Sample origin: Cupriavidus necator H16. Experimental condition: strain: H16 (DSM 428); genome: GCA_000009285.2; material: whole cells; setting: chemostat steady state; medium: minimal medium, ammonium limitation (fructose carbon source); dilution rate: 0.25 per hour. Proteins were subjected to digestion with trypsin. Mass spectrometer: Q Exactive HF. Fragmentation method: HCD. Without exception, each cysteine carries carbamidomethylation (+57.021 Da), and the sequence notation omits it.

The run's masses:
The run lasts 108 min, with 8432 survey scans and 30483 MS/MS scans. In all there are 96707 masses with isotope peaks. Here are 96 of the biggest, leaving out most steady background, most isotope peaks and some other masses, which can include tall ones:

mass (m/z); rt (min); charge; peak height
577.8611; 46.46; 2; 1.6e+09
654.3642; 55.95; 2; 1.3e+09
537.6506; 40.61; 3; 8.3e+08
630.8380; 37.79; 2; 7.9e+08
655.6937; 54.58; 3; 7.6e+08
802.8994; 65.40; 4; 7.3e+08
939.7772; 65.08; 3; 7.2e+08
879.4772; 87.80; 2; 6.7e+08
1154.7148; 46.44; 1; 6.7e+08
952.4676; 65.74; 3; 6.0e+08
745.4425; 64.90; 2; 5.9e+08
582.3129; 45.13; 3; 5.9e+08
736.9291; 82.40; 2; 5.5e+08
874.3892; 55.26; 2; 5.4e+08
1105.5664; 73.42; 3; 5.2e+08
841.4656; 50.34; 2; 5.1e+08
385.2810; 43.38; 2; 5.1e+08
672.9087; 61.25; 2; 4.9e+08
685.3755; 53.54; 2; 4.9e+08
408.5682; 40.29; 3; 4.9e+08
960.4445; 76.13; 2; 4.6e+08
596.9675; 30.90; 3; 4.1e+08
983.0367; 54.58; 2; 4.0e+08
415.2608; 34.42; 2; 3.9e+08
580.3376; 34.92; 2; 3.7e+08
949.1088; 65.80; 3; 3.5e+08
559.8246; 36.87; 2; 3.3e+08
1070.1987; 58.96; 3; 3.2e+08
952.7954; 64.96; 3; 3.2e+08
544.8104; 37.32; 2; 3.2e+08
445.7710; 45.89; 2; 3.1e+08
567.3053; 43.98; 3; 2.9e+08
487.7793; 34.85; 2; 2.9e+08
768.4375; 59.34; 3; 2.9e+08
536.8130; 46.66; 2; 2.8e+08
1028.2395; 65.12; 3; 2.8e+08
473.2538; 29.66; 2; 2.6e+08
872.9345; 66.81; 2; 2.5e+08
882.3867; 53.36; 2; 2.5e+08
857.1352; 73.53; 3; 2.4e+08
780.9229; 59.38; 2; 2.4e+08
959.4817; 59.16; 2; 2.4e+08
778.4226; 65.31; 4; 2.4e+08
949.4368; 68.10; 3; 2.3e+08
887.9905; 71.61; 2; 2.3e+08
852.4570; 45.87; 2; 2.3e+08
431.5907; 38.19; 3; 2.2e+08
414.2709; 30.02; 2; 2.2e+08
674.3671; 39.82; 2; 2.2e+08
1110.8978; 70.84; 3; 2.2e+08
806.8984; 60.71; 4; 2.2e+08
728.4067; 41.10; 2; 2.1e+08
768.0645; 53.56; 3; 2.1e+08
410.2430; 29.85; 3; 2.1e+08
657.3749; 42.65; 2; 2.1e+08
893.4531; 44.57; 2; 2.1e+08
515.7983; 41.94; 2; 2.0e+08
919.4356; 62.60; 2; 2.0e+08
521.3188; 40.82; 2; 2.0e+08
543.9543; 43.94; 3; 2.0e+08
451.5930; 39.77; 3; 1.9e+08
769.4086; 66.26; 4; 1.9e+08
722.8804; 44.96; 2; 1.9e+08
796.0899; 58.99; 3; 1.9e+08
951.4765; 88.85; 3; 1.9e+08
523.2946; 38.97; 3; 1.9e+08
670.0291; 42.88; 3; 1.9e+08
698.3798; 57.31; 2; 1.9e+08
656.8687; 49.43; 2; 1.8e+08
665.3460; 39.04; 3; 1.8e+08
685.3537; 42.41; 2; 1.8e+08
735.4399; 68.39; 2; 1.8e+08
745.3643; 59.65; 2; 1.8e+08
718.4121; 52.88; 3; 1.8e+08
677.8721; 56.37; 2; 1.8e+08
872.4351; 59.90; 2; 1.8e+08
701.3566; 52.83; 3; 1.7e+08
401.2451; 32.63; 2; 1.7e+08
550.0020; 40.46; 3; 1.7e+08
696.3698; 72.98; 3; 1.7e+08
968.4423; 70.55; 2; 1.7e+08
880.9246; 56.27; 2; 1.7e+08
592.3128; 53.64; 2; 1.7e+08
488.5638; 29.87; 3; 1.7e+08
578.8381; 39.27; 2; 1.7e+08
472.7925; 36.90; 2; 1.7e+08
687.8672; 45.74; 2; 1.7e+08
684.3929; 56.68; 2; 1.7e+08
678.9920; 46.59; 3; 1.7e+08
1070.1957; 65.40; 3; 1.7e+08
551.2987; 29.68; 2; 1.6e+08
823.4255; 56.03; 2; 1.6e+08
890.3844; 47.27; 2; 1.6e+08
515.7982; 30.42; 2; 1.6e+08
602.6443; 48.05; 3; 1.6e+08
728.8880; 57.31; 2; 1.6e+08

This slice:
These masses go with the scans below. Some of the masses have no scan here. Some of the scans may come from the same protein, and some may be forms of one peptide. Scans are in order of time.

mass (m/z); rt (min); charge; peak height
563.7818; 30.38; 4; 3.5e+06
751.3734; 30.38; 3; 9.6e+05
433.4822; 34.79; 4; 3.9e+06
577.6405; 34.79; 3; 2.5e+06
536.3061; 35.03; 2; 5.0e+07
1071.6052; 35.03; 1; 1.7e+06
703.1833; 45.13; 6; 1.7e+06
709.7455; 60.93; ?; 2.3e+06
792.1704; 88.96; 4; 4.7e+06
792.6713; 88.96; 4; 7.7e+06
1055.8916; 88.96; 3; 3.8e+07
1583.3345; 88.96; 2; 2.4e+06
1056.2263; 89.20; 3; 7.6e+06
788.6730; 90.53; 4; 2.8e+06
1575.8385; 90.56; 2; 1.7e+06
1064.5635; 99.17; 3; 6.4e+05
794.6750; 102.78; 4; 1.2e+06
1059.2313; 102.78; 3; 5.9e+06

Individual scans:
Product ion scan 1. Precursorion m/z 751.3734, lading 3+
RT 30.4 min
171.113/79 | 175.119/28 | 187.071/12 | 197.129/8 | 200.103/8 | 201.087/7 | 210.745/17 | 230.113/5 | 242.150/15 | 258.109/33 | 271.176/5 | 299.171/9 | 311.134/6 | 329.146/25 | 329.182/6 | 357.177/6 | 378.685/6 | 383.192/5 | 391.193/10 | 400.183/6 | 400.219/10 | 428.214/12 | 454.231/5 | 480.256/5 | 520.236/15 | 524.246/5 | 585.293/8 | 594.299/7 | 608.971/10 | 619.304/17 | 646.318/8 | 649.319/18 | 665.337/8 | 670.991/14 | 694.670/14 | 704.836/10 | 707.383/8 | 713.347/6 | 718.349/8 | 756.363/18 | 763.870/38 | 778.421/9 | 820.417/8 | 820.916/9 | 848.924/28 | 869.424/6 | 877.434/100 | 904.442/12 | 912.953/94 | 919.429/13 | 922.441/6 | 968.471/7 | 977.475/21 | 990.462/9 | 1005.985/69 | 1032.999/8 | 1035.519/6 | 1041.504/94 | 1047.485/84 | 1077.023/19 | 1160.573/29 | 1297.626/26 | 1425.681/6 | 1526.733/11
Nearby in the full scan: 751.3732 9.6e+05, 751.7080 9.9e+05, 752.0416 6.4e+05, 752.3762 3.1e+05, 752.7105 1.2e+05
Ions assigned: 171.11 [b(2)]; 175.12 [y(1)]; 187.07 [int. GE]; 200.10 [int. AAG]; 201.09 [int. EA]; 230.11 [int. TQ]; 242.15 [b(3)]; 258.11 [int. AGE]; 271.18 [a(4)]; 299.17 [b(4)]; 329.15 [int. AAGE]; 329.18 [int. GGIT]; 378.69 [y(6)++]; 391.19 [y(3)]; 400.22 [a(5)]; 428.21 [b(5)]; 480.26 [int. ITQH]; 520.24 [y(4)]; 524.25 [y(9)++]; 619.30 [y(5)]; 649.32 [y(11)++]; 670.99 [y(19)+++]; 694.67 [y(20)+++]; 704.84 [y(12)-NH3++]; 713.35 [y(12)++]; 718.35 [y(21)+++]; 756.36 [y(6)]; 763.87 [y(13)++]; 820.42 [y(14)++]; 820.92 [y(14)++ iso1]; 848.92 [y(15)++]; 877.43 [y(16)++]; 904.44 [y(17)-NH3++]; 912.95 [y(17)++]; 919.43 [y(7)]; 968.47 [y(18)-H2O++]; 977.48 [y(18)++]; 990.46 [y(8)]; 1005.99 [y(19)++]; 1033.00 [y(20)-NH3++]; 1041.50 [y(20)++]; 1047.49 [y(9)]; 1077.02 [y(21)++]; 1160.57 [y(10)]; 1297.63 [y(11)]; 1425.68 [y(12)]; 1526.73 [y(13)]
Assignment: VAAGEAGGITQHIGAYHVETDR
How sure: very strong
Alternatives: n/a

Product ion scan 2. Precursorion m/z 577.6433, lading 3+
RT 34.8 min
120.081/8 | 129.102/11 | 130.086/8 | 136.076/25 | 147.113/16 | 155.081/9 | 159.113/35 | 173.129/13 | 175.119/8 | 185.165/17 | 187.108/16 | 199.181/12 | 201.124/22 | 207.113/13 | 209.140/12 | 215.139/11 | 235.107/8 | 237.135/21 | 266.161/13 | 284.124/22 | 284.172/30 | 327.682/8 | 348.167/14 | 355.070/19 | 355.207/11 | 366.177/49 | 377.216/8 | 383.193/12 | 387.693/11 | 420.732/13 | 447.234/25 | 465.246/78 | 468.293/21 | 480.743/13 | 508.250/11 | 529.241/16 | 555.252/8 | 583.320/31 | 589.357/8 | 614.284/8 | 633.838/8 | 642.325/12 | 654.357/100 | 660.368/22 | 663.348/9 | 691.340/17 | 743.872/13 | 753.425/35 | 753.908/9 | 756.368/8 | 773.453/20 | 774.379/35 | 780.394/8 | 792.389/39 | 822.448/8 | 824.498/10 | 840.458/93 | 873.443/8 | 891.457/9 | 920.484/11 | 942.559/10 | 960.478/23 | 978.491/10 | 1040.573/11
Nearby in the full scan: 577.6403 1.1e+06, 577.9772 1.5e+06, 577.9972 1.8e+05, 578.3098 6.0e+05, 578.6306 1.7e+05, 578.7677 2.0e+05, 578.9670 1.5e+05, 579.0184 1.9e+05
Ions assigned: 129.10 [y(1)-H2O]; 130.09 [y(1)-NH3]; 147.11 [y(1)]; 159.11 [int. VS-CO]; 187.11 [int. VS]; 201.12 [a(2)]; 209.14 [int. VH-CO]; 237.14 [int. VH]; 266.16 [y(2)-H2O]; 284.17 [y(2)]; 327.68 [y(6)++]; 348.17 [b(3)-H2O]; 355.21 [y(3)]; 366.18 [b(3)]; 377.22 [y(7)++]; 387.69 [b(7)-H2O++]; 420.73 [y(8)++]; 447.23 [b(4)-H2O]; 465.25 [b(4)]; 468.29 [y(4)]; 480.74 [b(9)-H2O++]; 583.32 [y(5)]; 633.84 [y(12)++]; 654.36 [y(6)]; 663.35 [a(6)]; 691.34 [b(6)]; 753.43 [y(7)]; 774.38 [b(7)-H2O]; 792.39 [b(7)]; 822.45 [y(8)-H2O]; 840.46 [y(8)]; 873.44 [b(8)-H2O]; 891.46 [b(8)]; 960.48 [b(9)-H2O]; 978.49 [b(9)]; 1040.57 [y(10)]
Assignment: EVHVPETVSVADLAHK
How sure: very strong
Alternatives: n/a

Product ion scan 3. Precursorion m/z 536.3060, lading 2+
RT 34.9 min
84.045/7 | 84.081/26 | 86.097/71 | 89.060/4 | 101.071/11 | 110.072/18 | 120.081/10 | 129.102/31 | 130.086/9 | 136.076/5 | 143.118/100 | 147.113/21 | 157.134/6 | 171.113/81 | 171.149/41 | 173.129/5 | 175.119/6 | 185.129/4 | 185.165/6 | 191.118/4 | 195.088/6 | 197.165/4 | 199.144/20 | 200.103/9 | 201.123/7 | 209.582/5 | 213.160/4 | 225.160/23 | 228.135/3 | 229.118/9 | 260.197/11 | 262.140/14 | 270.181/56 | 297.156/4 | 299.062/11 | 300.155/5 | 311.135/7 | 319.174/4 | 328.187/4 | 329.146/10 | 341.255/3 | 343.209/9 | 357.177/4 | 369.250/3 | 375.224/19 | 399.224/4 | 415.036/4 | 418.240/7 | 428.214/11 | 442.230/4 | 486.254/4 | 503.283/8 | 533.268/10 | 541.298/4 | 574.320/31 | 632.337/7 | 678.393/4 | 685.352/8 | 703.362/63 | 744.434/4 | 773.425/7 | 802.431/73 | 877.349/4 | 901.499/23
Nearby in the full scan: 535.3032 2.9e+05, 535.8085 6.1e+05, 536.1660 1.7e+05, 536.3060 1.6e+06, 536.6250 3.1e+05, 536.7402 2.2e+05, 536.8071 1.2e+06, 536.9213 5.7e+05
Ions assigned: 84.05 [imm E-H2O]; 84.08 [imm K-NH3]; 86.10 [imm L/I]; 101.07 [imm Q]; 129.10 [y(1)-H2O]; 130.09 [y(1)-NH3]; 143.12 [a(2)]; 147.11 [y(1)]; 171.11 [b(2)]; 171.15 [int. VV-CO]; 185.17 [int. LV-CO]; 199.14 [int. VV]; 200.10 [int. AQ]; 201.12 [int. VE-CO]; 213.16 [int. LV]; 229.12 [int. VE]; 262.14 [y(2)]; 270.18 [b(3)]; 300.16 [int. VEA]; 311.14 [int. EAQ-H2O]; 328.19 [int. VVE]; 329.15 [int. EAQ]; 341.26 [a(4)]; 357.18 [int. QLD]; 369.25 [b(4)]; 375.22 [y(3)]; 399.22 [int. VVEA]; 428.21 [int. VEAQ]; 442.23 [int. EAQL]; 486.25 [y(4)-NH3]; 503.28 [y(4)]; 574.32 [y(5)]; 685.35 [y(6)-H2O]; 703.36 [y(6)]; 802.43 [y(7)]; 901.50 [y(8)]
Assignment: GLVVEAQLDK
How sure: very strong
Alternatives: n/a

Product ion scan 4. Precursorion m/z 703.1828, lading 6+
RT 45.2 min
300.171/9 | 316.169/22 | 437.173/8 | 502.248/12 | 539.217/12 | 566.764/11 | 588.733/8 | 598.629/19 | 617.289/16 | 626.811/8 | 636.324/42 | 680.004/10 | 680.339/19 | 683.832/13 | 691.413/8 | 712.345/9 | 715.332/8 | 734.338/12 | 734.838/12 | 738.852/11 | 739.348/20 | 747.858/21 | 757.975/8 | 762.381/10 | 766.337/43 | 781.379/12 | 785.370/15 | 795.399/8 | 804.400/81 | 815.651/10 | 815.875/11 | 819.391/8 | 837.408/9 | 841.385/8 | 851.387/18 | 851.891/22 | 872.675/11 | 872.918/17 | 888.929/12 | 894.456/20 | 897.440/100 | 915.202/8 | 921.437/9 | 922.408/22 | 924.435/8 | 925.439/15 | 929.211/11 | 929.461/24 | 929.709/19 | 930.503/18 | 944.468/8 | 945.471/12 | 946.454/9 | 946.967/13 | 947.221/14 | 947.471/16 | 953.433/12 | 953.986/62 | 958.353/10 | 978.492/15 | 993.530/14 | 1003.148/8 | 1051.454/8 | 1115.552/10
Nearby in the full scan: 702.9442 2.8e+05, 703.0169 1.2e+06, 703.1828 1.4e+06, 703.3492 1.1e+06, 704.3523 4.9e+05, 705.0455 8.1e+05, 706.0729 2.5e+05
Ions assigned: 566.76 [y(10)++]; 617.29 [y(11)++]; 712.35 [y(6)]; 841.39 [y(7)]; 1003.15 [y(27)+++]
Assignment: VAAGEAGGITQHIGAYHVETDRGVITFLDTPGHEAFTAM(+15.99)R via the M+2 peak
How sure: weak
Alternatives: n/a

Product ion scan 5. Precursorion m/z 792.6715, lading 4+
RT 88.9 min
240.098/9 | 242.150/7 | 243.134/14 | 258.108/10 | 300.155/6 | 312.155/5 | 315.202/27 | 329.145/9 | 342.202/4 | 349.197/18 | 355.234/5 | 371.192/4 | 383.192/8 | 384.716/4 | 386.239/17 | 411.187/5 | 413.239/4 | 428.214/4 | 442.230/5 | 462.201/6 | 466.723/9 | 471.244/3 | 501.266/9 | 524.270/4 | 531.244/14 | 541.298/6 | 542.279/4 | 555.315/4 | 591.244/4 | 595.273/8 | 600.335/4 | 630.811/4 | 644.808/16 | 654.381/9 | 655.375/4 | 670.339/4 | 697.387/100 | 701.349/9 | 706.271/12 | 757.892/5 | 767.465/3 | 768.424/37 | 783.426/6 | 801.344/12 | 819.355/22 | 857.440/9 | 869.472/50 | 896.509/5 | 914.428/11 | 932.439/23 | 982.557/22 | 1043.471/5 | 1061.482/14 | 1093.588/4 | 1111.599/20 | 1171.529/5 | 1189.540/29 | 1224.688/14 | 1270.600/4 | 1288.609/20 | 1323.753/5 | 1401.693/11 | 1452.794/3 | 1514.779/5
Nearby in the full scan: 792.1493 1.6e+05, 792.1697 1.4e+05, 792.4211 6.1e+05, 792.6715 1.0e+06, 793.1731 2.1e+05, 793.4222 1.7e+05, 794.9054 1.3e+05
Ions assigned: 240.10 [int. EQ-H2O]; 242.15 [int. LQ]; 243.13 [int. LE]; 258.11 [int. EQ]; 300.16 [int. AEV]; 312.16 [int. PVD]; 315.20 [y(3)]; 329.15 [int. QAE]; 342.20 [int. DLL]; 349.20 [y(7)++]; 355.23 [int. LLQ]; 371.19 [int. LEQ]; 383.19 [int. APVD]; 384.72 [y(8)++]; 386.24 [y(4)]; 413.24 [int. AEVL]; 428.21 [int. QAEV]; 442.23 [int. LQAE]; 462.20 [b(5)]; 471.24 [int. EDLL]; 501.27 [y(5)]; 591.24 [b(6)]; 600.34 [y(6)]; 697.39 [y(7)]; 706.27 [b(7)]; 768.42 [y(8)]; 801.34 [b(8)-H2O]; 819.36 [b(8)]; 869.47 [y(9)]; 914.43 [b(9)-H2O]; 932.44 [b(9)]; 982.56 [y(10)]; 1043.47 [b(10)-H2O]; 1061.48 [b(10)]; 1093.59 [y(11)-H2O]; 1111.60 [y(11)]; 1171.53 [b(11)-H2O]; 1189.54 [b(11)]; 1224.69 [y(12)]; 1270.60 [b(12)-H2O]; 1288.61 [b(12)]; 1323.75 [y(13)]; 1401.69 [b(13)]; 1452.79 [y(14)]; 1514.78 [b(14)]
Assignment: M(+15.99)GTGVEDLLEQVLLQAEVLELTAPVDAPAK via the M+2 peak
How sure: very strong
Alternatives: n/a

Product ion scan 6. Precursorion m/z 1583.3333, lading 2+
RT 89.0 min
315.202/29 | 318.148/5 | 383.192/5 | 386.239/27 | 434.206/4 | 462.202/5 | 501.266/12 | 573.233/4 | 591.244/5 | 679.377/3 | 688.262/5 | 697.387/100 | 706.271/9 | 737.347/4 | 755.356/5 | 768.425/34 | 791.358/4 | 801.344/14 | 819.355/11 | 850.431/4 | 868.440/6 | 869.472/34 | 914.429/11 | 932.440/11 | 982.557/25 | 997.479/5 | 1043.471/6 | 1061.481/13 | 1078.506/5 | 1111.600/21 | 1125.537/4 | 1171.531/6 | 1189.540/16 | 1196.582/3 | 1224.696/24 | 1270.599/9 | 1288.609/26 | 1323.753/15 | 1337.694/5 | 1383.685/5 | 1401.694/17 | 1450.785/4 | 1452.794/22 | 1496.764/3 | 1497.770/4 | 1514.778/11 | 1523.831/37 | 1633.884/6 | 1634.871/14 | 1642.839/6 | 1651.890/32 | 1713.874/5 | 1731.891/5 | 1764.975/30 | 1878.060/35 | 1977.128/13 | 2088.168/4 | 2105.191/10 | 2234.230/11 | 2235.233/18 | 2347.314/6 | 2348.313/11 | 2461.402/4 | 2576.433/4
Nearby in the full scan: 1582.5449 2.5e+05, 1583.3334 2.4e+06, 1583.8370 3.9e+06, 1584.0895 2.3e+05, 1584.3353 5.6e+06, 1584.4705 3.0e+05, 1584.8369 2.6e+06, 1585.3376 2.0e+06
Ions assigned: 315.20 [y(3)]; 383.19 [int. APVD]; 386.24 [y(4)]; 434.21 [a(5)]; 462.20 [b(5)]; 501.27 [y(5)]; 573.23 [b(6)-H2O]; 591.24 [b(6)]; 679.38 [y(7)-H2O]; 688.26 [b(7)-H2O]; 697.39 [y(7)]; 706.27 [b(7)]; 755.36 [b(8)-CH4SO]; 768.43 [y(8)]; 791.36 [a(8)]; 801.34 [b(8)-H2O]; 819.36 [b(8)]; 868.44 [b(9)-CH4SO]; 869.47 [y(9)]; 914.43 [b(9)-H2O]; 932.44 [b(9)]; 982.56 [y(10)]; 997.48 [b(10)-CH4SO]; 1043.47 [b(10)-H2O]; 1061.48 [b(10)]; 1111.60 [y(11)]; 1125.54 [b(11)-CH4SO]; 1171.53 [b(11)-H2O]; 1189.54 [b(11)]; 1270.60 [b(12)-H2O]; 1288.61 [b(12)]; 1323.75 [y(13)]; 1337.69 [b(13)-CH4SO]; 1383.69 [b(13)-H2O]; 1401.69 [b(13)]; 1450.79 [b(14)-CH4SO]; 1452.79 [y(14)]; 1496.76 [b(14)-H2O]; 1497.77 [b(14)-H2O iso1]; 1514.78 [b(14)]; 1523.83 [y(15)]; 1633.88 [y(16)-H2O]; 1634.87 [y(16)-NH3]; 1642.84 [b(15)]; 1651.89 [y(16)]; 1713.87 [b(16)]; 1764.98 [y(17)]; 1878.06 [y(18)]; 1977.13 [y(19)]; 2088.17 [y(20)-NH3]; 2105.19 [y(20)]; 2234.23 [y(21)]; 2235.23 [y(21) iso1]; 2347.31 [y(22)]; 2348.31 [y(22) iso1]
Assignment: M(+15.99)GTGVEDLLEQVLLQAEVLELTAPVDAPAK
How sure: very strong
Alternatives: n/a

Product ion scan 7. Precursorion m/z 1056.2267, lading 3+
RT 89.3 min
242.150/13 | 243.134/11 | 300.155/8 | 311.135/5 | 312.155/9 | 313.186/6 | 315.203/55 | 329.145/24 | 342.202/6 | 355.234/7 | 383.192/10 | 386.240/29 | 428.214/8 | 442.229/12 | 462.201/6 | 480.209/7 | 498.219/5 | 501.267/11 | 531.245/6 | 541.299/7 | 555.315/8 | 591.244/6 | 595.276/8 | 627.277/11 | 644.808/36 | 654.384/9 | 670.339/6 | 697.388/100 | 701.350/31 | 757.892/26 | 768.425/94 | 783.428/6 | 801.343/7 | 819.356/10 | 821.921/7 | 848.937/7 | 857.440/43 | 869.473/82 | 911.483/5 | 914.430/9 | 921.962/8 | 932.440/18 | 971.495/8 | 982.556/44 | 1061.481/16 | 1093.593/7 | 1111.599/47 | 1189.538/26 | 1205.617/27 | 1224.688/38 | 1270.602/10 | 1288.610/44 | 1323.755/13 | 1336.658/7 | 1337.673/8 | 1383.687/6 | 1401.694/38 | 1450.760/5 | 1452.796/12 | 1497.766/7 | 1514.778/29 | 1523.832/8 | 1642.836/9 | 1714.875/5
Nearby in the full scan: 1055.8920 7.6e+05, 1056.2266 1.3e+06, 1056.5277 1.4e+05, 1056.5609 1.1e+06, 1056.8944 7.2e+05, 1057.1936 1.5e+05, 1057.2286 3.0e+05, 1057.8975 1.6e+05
Ions assigned: 242.15 [int. LQ]; 243.13 [int. LE]; 300.16 [int. AEV]; 311.14 [int. QAE-H2O]; 312.16 [int. PVD]; 313.19 [int. LQA]; 315.20 [y(3)]; 329.15 [int. QAE]; 342.20 [int. DLL]; 355.23 [int. LLQ]; 383.19 [int. APVD]; 386.24 [y(4)]; 428.21 [int. QAEV]; 442.23 [int. LQAE]; 462.20 [b(5)]; 501.27 [y(5)]; 591.24 [b(6)]; 697.39 [y(7)]; 768.43 [y(8)]; 801.34 [b(8)-H2O]; 819.36 [b(8)]; 869.47 [y(9)]; 914.43 [b(9)-H2O]; 932.44 [b(9)]; 982.56 [y(10)]; 1061.48 [b(10)]; 1093.59 [y(11)-H2O]; 1111.60 [y(11)]; 1189.54 [b(11)]; 1224.69 [y(12)]; 1270.60 [b(12)-H2O]; 1288.61 [b(12)]; 1323.76 [y(13)]; 1383.69 [b(13)-H2O]; 1401.69 [b(13)]; 1452.80 [y(14)]; 1514.78 [b(14)]; 1523.83 [y(15)]; 1642.84 [b(15)]
Assignment: M(+15.99)GTGVEDLLEQVLLQAEVLELTAPVDAPAK via the M+1 peak
How sure: very strong
Alternatives: n/a

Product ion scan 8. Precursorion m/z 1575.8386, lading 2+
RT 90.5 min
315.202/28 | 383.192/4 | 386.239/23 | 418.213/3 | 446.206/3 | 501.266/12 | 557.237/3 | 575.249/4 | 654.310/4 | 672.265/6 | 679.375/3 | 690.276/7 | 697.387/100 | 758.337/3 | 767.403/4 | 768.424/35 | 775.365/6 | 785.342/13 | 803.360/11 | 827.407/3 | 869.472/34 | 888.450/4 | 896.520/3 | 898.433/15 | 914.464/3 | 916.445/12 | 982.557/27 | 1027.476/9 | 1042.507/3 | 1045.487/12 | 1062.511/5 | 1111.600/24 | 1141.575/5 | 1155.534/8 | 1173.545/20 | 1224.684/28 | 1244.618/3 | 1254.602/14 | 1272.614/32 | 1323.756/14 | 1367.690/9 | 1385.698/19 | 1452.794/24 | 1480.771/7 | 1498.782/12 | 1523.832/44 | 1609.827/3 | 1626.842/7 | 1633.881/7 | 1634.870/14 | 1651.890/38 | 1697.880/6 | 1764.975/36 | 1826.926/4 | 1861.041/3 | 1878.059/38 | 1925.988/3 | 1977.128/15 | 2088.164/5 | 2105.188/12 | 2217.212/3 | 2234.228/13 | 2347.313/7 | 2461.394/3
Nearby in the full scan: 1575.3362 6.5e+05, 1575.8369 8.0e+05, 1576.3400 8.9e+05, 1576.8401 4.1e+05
Ions assigned: 315.20 [y(3)]; 383.19 [int. APVD]; 386.24 [y(4)]; 418.21 [a(5)]; 446.21 [b(5)]; 501.27 [y(5)]; 557.24 [b(6)-H2O]; 575.25 [b(6)]; 672.27 [b(7)-H2O]; 679.38 [y(7)-H2O]; 690.28 [b(7)]; 697.39 [y(7)]; 768.42 [y(8)]; 775.37 [a(8)]; 785.34 [b(8)-H2O]; 803.36 [b(8)]; 869.47 [y(9)]; 888.45 [a(9)]; 898.43 [b(9)-H2O]; 916.45 [b(9)]; 982.56 [y(10)]; 1027.48 [b(10)-H2O]; 1045.49 [b(10)]; 1111.60 [y(11)]; 1155.53 [b(11)-H2O]; 1173.55 [b(11)]; 1224.68 [y(12)]; 1244.62 [a(12)]; 1254.60 [b(12)-H2O]; 1272.61 [b(12)]; 1323.76 [y(13)]; 1367.69 [b(13)-H2O]; 1385.70 [b(13)]; 1452.79 [y(14)]; 1480.77 [b(14)-H2O]; 1498.78 [b(14)]; 1523.83 [y(15)]; 1609.83 [b(15)-NH3]; 1626.84 [b(15)]; 1633.88 [y(16)-H2O]; 1634.87 [y(16)-NH3]; 1651.89 [y(16)]; 1697.88 [b(16)]; 1764.98 [y(17)]; 1826.93 [b(17)]; 1861.04 [y(18)-NH3]; 1878.06 [y(18)]; 1925.99 [b(18)]; 1977.13 [y(19)]; 2088.16 [y(20)-NH3]; 2105.19 [y(20)]; 2217.21 [y(21)-NH3]; 2234.23 [y(21)]; 2347.31 [y(22)]
Assignment: MGTGVEDLLEQVLLQAEVLELTAPVDAPAK via the M+1 peak
How sure: very strong
Alternatives: n/a

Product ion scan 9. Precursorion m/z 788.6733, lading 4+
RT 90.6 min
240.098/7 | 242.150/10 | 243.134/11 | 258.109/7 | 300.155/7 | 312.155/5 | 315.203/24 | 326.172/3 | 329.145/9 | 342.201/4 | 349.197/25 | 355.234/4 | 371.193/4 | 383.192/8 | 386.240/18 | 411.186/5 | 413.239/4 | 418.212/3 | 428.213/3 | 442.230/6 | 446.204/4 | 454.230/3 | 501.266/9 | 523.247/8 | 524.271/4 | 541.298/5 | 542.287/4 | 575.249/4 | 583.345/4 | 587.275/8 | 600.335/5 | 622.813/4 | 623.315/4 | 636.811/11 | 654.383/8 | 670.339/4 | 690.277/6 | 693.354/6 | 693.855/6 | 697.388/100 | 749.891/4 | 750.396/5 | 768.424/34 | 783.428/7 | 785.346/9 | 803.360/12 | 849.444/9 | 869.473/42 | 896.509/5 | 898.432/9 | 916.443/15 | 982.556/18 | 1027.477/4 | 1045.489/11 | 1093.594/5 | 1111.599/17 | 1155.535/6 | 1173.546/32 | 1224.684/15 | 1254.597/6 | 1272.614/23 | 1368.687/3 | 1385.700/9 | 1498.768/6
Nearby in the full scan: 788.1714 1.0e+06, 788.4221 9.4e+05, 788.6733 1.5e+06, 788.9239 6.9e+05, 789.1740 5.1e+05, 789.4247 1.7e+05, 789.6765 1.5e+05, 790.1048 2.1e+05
Ions assigned: 240.10 [int. EQ-H2O]; 242.15 [int. LQ]; 243.13 [int. LE]; 258.11 [int. EQ]; 300.16 [int. AEV]; 312.16 [int. PVD]; 315.20 [y(3)]; 329.15 [int. QAE]; 342.20 [int. DLL]; 349.20 [y(7)++]; 355.23 [int. LLQ]; 371.19 [int. LEQ]; 383.19 [int. APVD]; 386.24 [y(4)]; 413.24 [int. AEVL]; 418.21 [a(5)]; 428.21 [int. QAEV]; 442.23 [int. LQAE]; 446.20 [b(5)]; 501.27 [y(5)]; 575.25 [b(6)]; 600.34 [y(6)]; 690.28 [b(7)]; 697.39 [y(7)]; 768.42 [y(8)]; 785.35 [b(8)-H2O]; 803.36 [b(8)]; 869.47 [y(9)]; 898.43 [b(9)-H2O]; 916.44 [b(9)]; 982.56 [y(10)]; 1027.48 [b(10)-H2O]; 1045.49 [b(10)]; 1093.59 [y(11)-H2O]; 1111.60 [y(11)]; 1155.54 [b(11)-H2O]; 1173.55 [b(11)]; 1224.68 [y(12)]; 1254.60 [b(12)-H2O]; 1272.61 [b(12)]; 1385.70 [b(13)]
Assignment: MGTGVEDLLEQVLLQAEVLELTAPVDAPAK via the M+2 peak
How sure: very strong
Alternatives: n/a

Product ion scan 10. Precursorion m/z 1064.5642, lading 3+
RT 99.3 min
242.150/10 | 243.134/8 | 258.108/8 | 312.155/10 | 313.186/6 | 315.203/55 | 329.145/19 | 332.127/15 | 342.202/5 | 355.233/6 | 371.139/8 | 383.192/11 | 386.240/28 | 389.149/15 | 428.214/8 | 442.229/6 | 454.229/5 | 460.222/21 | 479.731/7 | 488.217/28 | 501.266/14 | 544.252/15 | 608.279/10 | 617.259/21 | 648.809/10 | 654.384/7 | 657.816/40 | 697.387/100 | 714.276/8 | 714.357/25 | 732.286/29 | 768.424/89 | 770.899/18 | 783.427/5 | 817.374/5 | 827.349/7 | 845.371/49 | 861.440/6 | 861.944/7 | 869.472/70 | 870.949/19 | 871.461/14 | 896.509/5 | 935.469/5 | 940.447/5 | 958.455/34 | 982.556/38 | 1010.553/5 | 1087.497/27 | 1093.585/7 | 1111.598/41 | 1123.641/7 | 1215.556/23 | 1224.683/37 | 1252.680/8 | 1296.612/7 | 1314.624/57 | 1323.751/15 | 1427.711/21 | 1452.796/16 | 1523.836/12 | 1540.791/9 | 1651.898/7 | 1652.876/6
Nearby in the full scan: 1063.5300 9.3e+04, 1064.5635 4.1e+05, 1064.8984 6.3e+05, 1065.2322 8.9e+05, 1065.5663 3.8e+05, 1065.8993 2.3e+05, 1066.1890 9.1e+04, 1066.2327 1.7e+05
Ions assigned: nothing assigned
Assignment: unidentified

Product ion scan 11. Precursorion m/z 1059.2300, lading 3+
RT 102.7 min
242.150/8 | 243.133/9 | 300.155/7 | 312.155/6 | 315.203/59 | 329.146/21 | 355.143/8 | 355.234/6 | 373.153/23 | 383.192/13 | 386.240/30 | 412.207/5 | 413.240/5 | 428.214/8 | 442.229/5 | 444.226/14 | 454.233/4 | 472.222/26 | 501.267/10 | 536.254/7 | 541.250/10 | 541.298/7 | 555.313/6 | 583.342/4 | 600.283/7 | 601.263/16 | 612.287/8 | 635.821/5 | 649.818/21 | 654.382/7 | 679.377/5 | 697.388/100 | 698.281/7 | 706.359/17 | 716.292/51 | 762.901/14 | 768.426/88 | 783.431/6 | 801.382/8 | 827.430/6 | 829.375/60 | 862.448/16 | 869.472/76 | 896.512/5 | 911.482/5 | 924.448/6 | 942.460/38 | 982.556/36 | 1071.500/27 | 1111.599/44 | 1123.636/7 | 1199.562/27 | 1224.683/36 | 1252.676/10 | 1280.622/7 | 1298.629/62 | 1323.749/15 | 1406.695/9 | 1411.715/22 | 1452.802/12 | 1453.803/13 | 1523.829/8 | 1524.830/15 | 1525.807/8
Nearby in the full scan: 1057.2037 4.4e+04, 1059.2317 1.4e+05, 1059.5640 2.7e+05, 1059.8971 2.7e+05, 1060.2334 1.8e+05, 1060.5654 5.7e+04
Ions assigned: 242.15 [int. LQ]; 243.13 [int. LE]; 300.16 [int. AEV]; 312.16 [int. PVD]; 315.20 [y(3)]; 329.15 [int. QAE]; 355.14 [b(4)-H2O]; 355.23 [int. LLQ]; 373.15 [b(4)]; 383.19 [int. APVD]; 386.24 [y(4)]; 413.24 [int. AEVL]; 428.21 [int. QAEV]; 442.23 [int. LQAE]; 444.23 [a(5)]; 472.22 [b(5)]; 501.27 [y(5)]; 601.26 [b(6)]; 679.38 [y(7)-H2O]; 697.39 [y(7)]; 698.28 [b(7)-H2O]; 716.29 [b(7)]; 768.43 [y(8)]; 801.38 [a(8)]; 829.38 [b(8)]; 869.47 [y(9)]; 924.45 [b(9)-H2O]; 942.46 [b(9)]; 982.56 [y(10)]; 1071.50 [b(10)]; 1111.60 [y(11)]; 1199.56 [b(11)]; 1224.68 [y(12)]; 1280.62 [b(12)-H2O]; 1298.63 [b(12)]; 1323.75 [y(13)]; 1411.72 [b(13)]; 1452.80 [y(14)]; 1453.80 [y(14) iso1]; 1523.83 [y(15)]; 1524.83 [y(15) iso1]
Assignment: (+26.02)-MGTGVEDLLEQVLLQAEVLELTAPVDAPAK
How sure: very weak
Alternatives: n/a

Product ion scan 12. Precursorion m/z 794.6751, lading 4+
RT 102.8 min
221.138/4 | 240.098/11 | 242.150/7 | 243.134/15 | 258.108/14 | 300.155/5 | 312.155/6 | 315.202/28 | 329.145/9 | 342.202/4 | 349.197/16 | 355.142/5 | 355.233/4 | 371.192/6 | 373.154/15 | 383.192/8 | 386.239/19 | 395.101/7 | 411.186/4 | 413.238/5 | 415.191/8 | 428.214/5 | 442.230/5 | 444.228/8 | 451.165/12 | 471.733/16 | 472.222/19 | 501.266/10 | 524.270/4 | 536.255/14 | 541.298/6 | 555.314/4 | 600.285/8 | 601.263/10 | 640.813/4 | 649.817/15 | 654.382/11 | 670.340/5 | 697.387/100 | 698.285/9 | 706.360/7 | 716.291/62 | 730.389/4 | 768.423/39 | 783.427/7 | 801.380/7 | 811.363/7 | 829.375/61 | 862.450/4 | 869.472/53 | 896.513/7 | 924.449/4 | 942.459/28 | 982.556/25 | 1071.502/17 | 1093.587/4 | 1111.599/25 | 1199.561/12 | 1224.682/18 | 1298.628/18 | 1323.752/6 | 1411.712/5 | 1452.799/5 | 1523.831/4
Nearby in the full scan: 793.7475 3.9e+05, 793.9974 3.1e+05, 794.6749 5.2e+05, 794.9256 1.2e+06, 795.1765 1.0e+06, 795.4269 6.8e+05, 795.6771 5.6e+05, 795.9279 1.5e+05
Ions assigned: 240.10 [int. EQ-H2O]; 242.15 [int. LQ]; 243.13 [int. LE]; 258.11 [int. EQ]; 300.16 [int. AEV]; 312.16 [int. PVD]; 315.20 [y(3)]; 329.15 [int. QAE]; 342.20 [int. DLL]; 349.20 [y(7)++]; 355.14 [b(4)-H2O]; 355.23 [int. LLQ]; 371.19 [int. LEQ]; 373.15 [b(4)]; 383.19 [int. APVD]; 386.24 [y(4)]; 413.24 [int. AEVL]; 428.21 [int. QAEV]; 442.23 [int. LQAE]; 444.23 [a(5)]; 472.22 [b(5)]; 501.27 [y(5)]; 601.26 [b(6)]; 697.39 [y(7)]; 698.29 [b(7)-H2O]; 716.29 [b(7)]; 768.42 [y(8)]; 801.38 [a(8)]; 811.36 [b(8)-H2O]; 829.38 [b(8)]; 869.47 [y(9)]; 924.45 [b(9)-H2O]; 942.46 [b(9)]; 982.56 [y(10)]; 1071.50 [b(10)]; 1093.59 [y(11)-H2O]; 1111.60 [y(11)]; 1199.56 [b(11)]; 1224.68 [y(12)]; 1298.63 [b(12)]; 1323.75 [y(13)]; 1411.71 [b(13)]; 1452.80 [y(14)]; 1523.83 [y(15)]
Assignment: (+26.02)-MGTGVEDLLEQVLLQAEVLELTAPVDAPAK
How sure: very weak
Alternatives: n/a

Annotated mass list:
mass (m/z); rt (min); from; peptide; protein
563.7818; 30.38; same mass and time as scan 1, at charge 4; VAAGEAGGITQHIGAYHVETDR; infB
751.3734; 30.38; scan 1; VAAGEAGGITQHIGAYHVETDR; infB
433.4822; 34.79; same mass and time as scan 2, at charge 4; EVHVPETVSVADLAHK; infB
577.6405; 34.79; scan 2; EVHVPETVSVADLAHK; infB
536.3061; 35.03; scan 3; GLVVEAQLDK; infB
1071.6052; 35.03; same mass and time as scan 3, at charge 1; GLVVEAQLDK; infB
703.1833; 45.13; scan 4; VAAGEAGGITQHIGAYHVETDRGVITFLDTPGHEAFTAM(+15.99)R via the M+2 peak (uncertain); infB, if the peptide is right
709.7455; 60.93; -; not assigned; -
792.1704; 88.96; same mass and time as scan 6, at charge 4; M(+15.99)GTGVEDLLEQVLLQAEVLELTAPVDAPAK; infB
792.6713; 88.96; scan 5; M(+15.99)GTGVEDLLEQVLLQAEVLELTAPVDAPAK via the M+2 peak; infB
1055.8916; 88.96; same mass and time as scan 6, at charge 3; M(+15.99)GTGVEDLLEQVLLQAEVLELTAPVDAPAK; infB
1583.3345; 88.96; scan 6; M(+15.99)GTGVEDLLEQVLLQAEVLELTAPVDAPAK; infB
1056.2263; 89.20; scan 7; M(+15.99)GTGVEDLLEQVLLQAEVLELTAPVDAPAK via the M+1 peak; infB
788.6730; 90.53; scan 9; MGTGVEDLLEQVLLQAEVLELTAPVDAPAK via the M+2 peak; infB
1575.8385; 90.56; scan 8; MGTGVEDLLEQVLLQAEVLELTAPVDAPAK via the M+1 peak; infB
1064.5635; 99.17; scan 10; not assigned; -
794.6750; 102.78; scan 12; (+26.02)-MGTGVEDLLEQVLLQAEVLELTAPVDAPAK (only a guess); infB, if the peptide is right
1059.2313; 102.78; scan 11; (+26.02)-MGTGVEDLLEQVLLQAEVLELTAPVDAPAK (only a guess); infB, if the peptide is right

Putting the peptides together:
- Scans 1, 2, 3, 5, 6, 7, 8 and 9: 4 peptides of Translation initiation factor IF-2 (infB, Q0K9B9). These scans cover residues 380-395, 489-510 and 610-649 of its 962 residues. Scans 4, 11 and 12 may belong here too.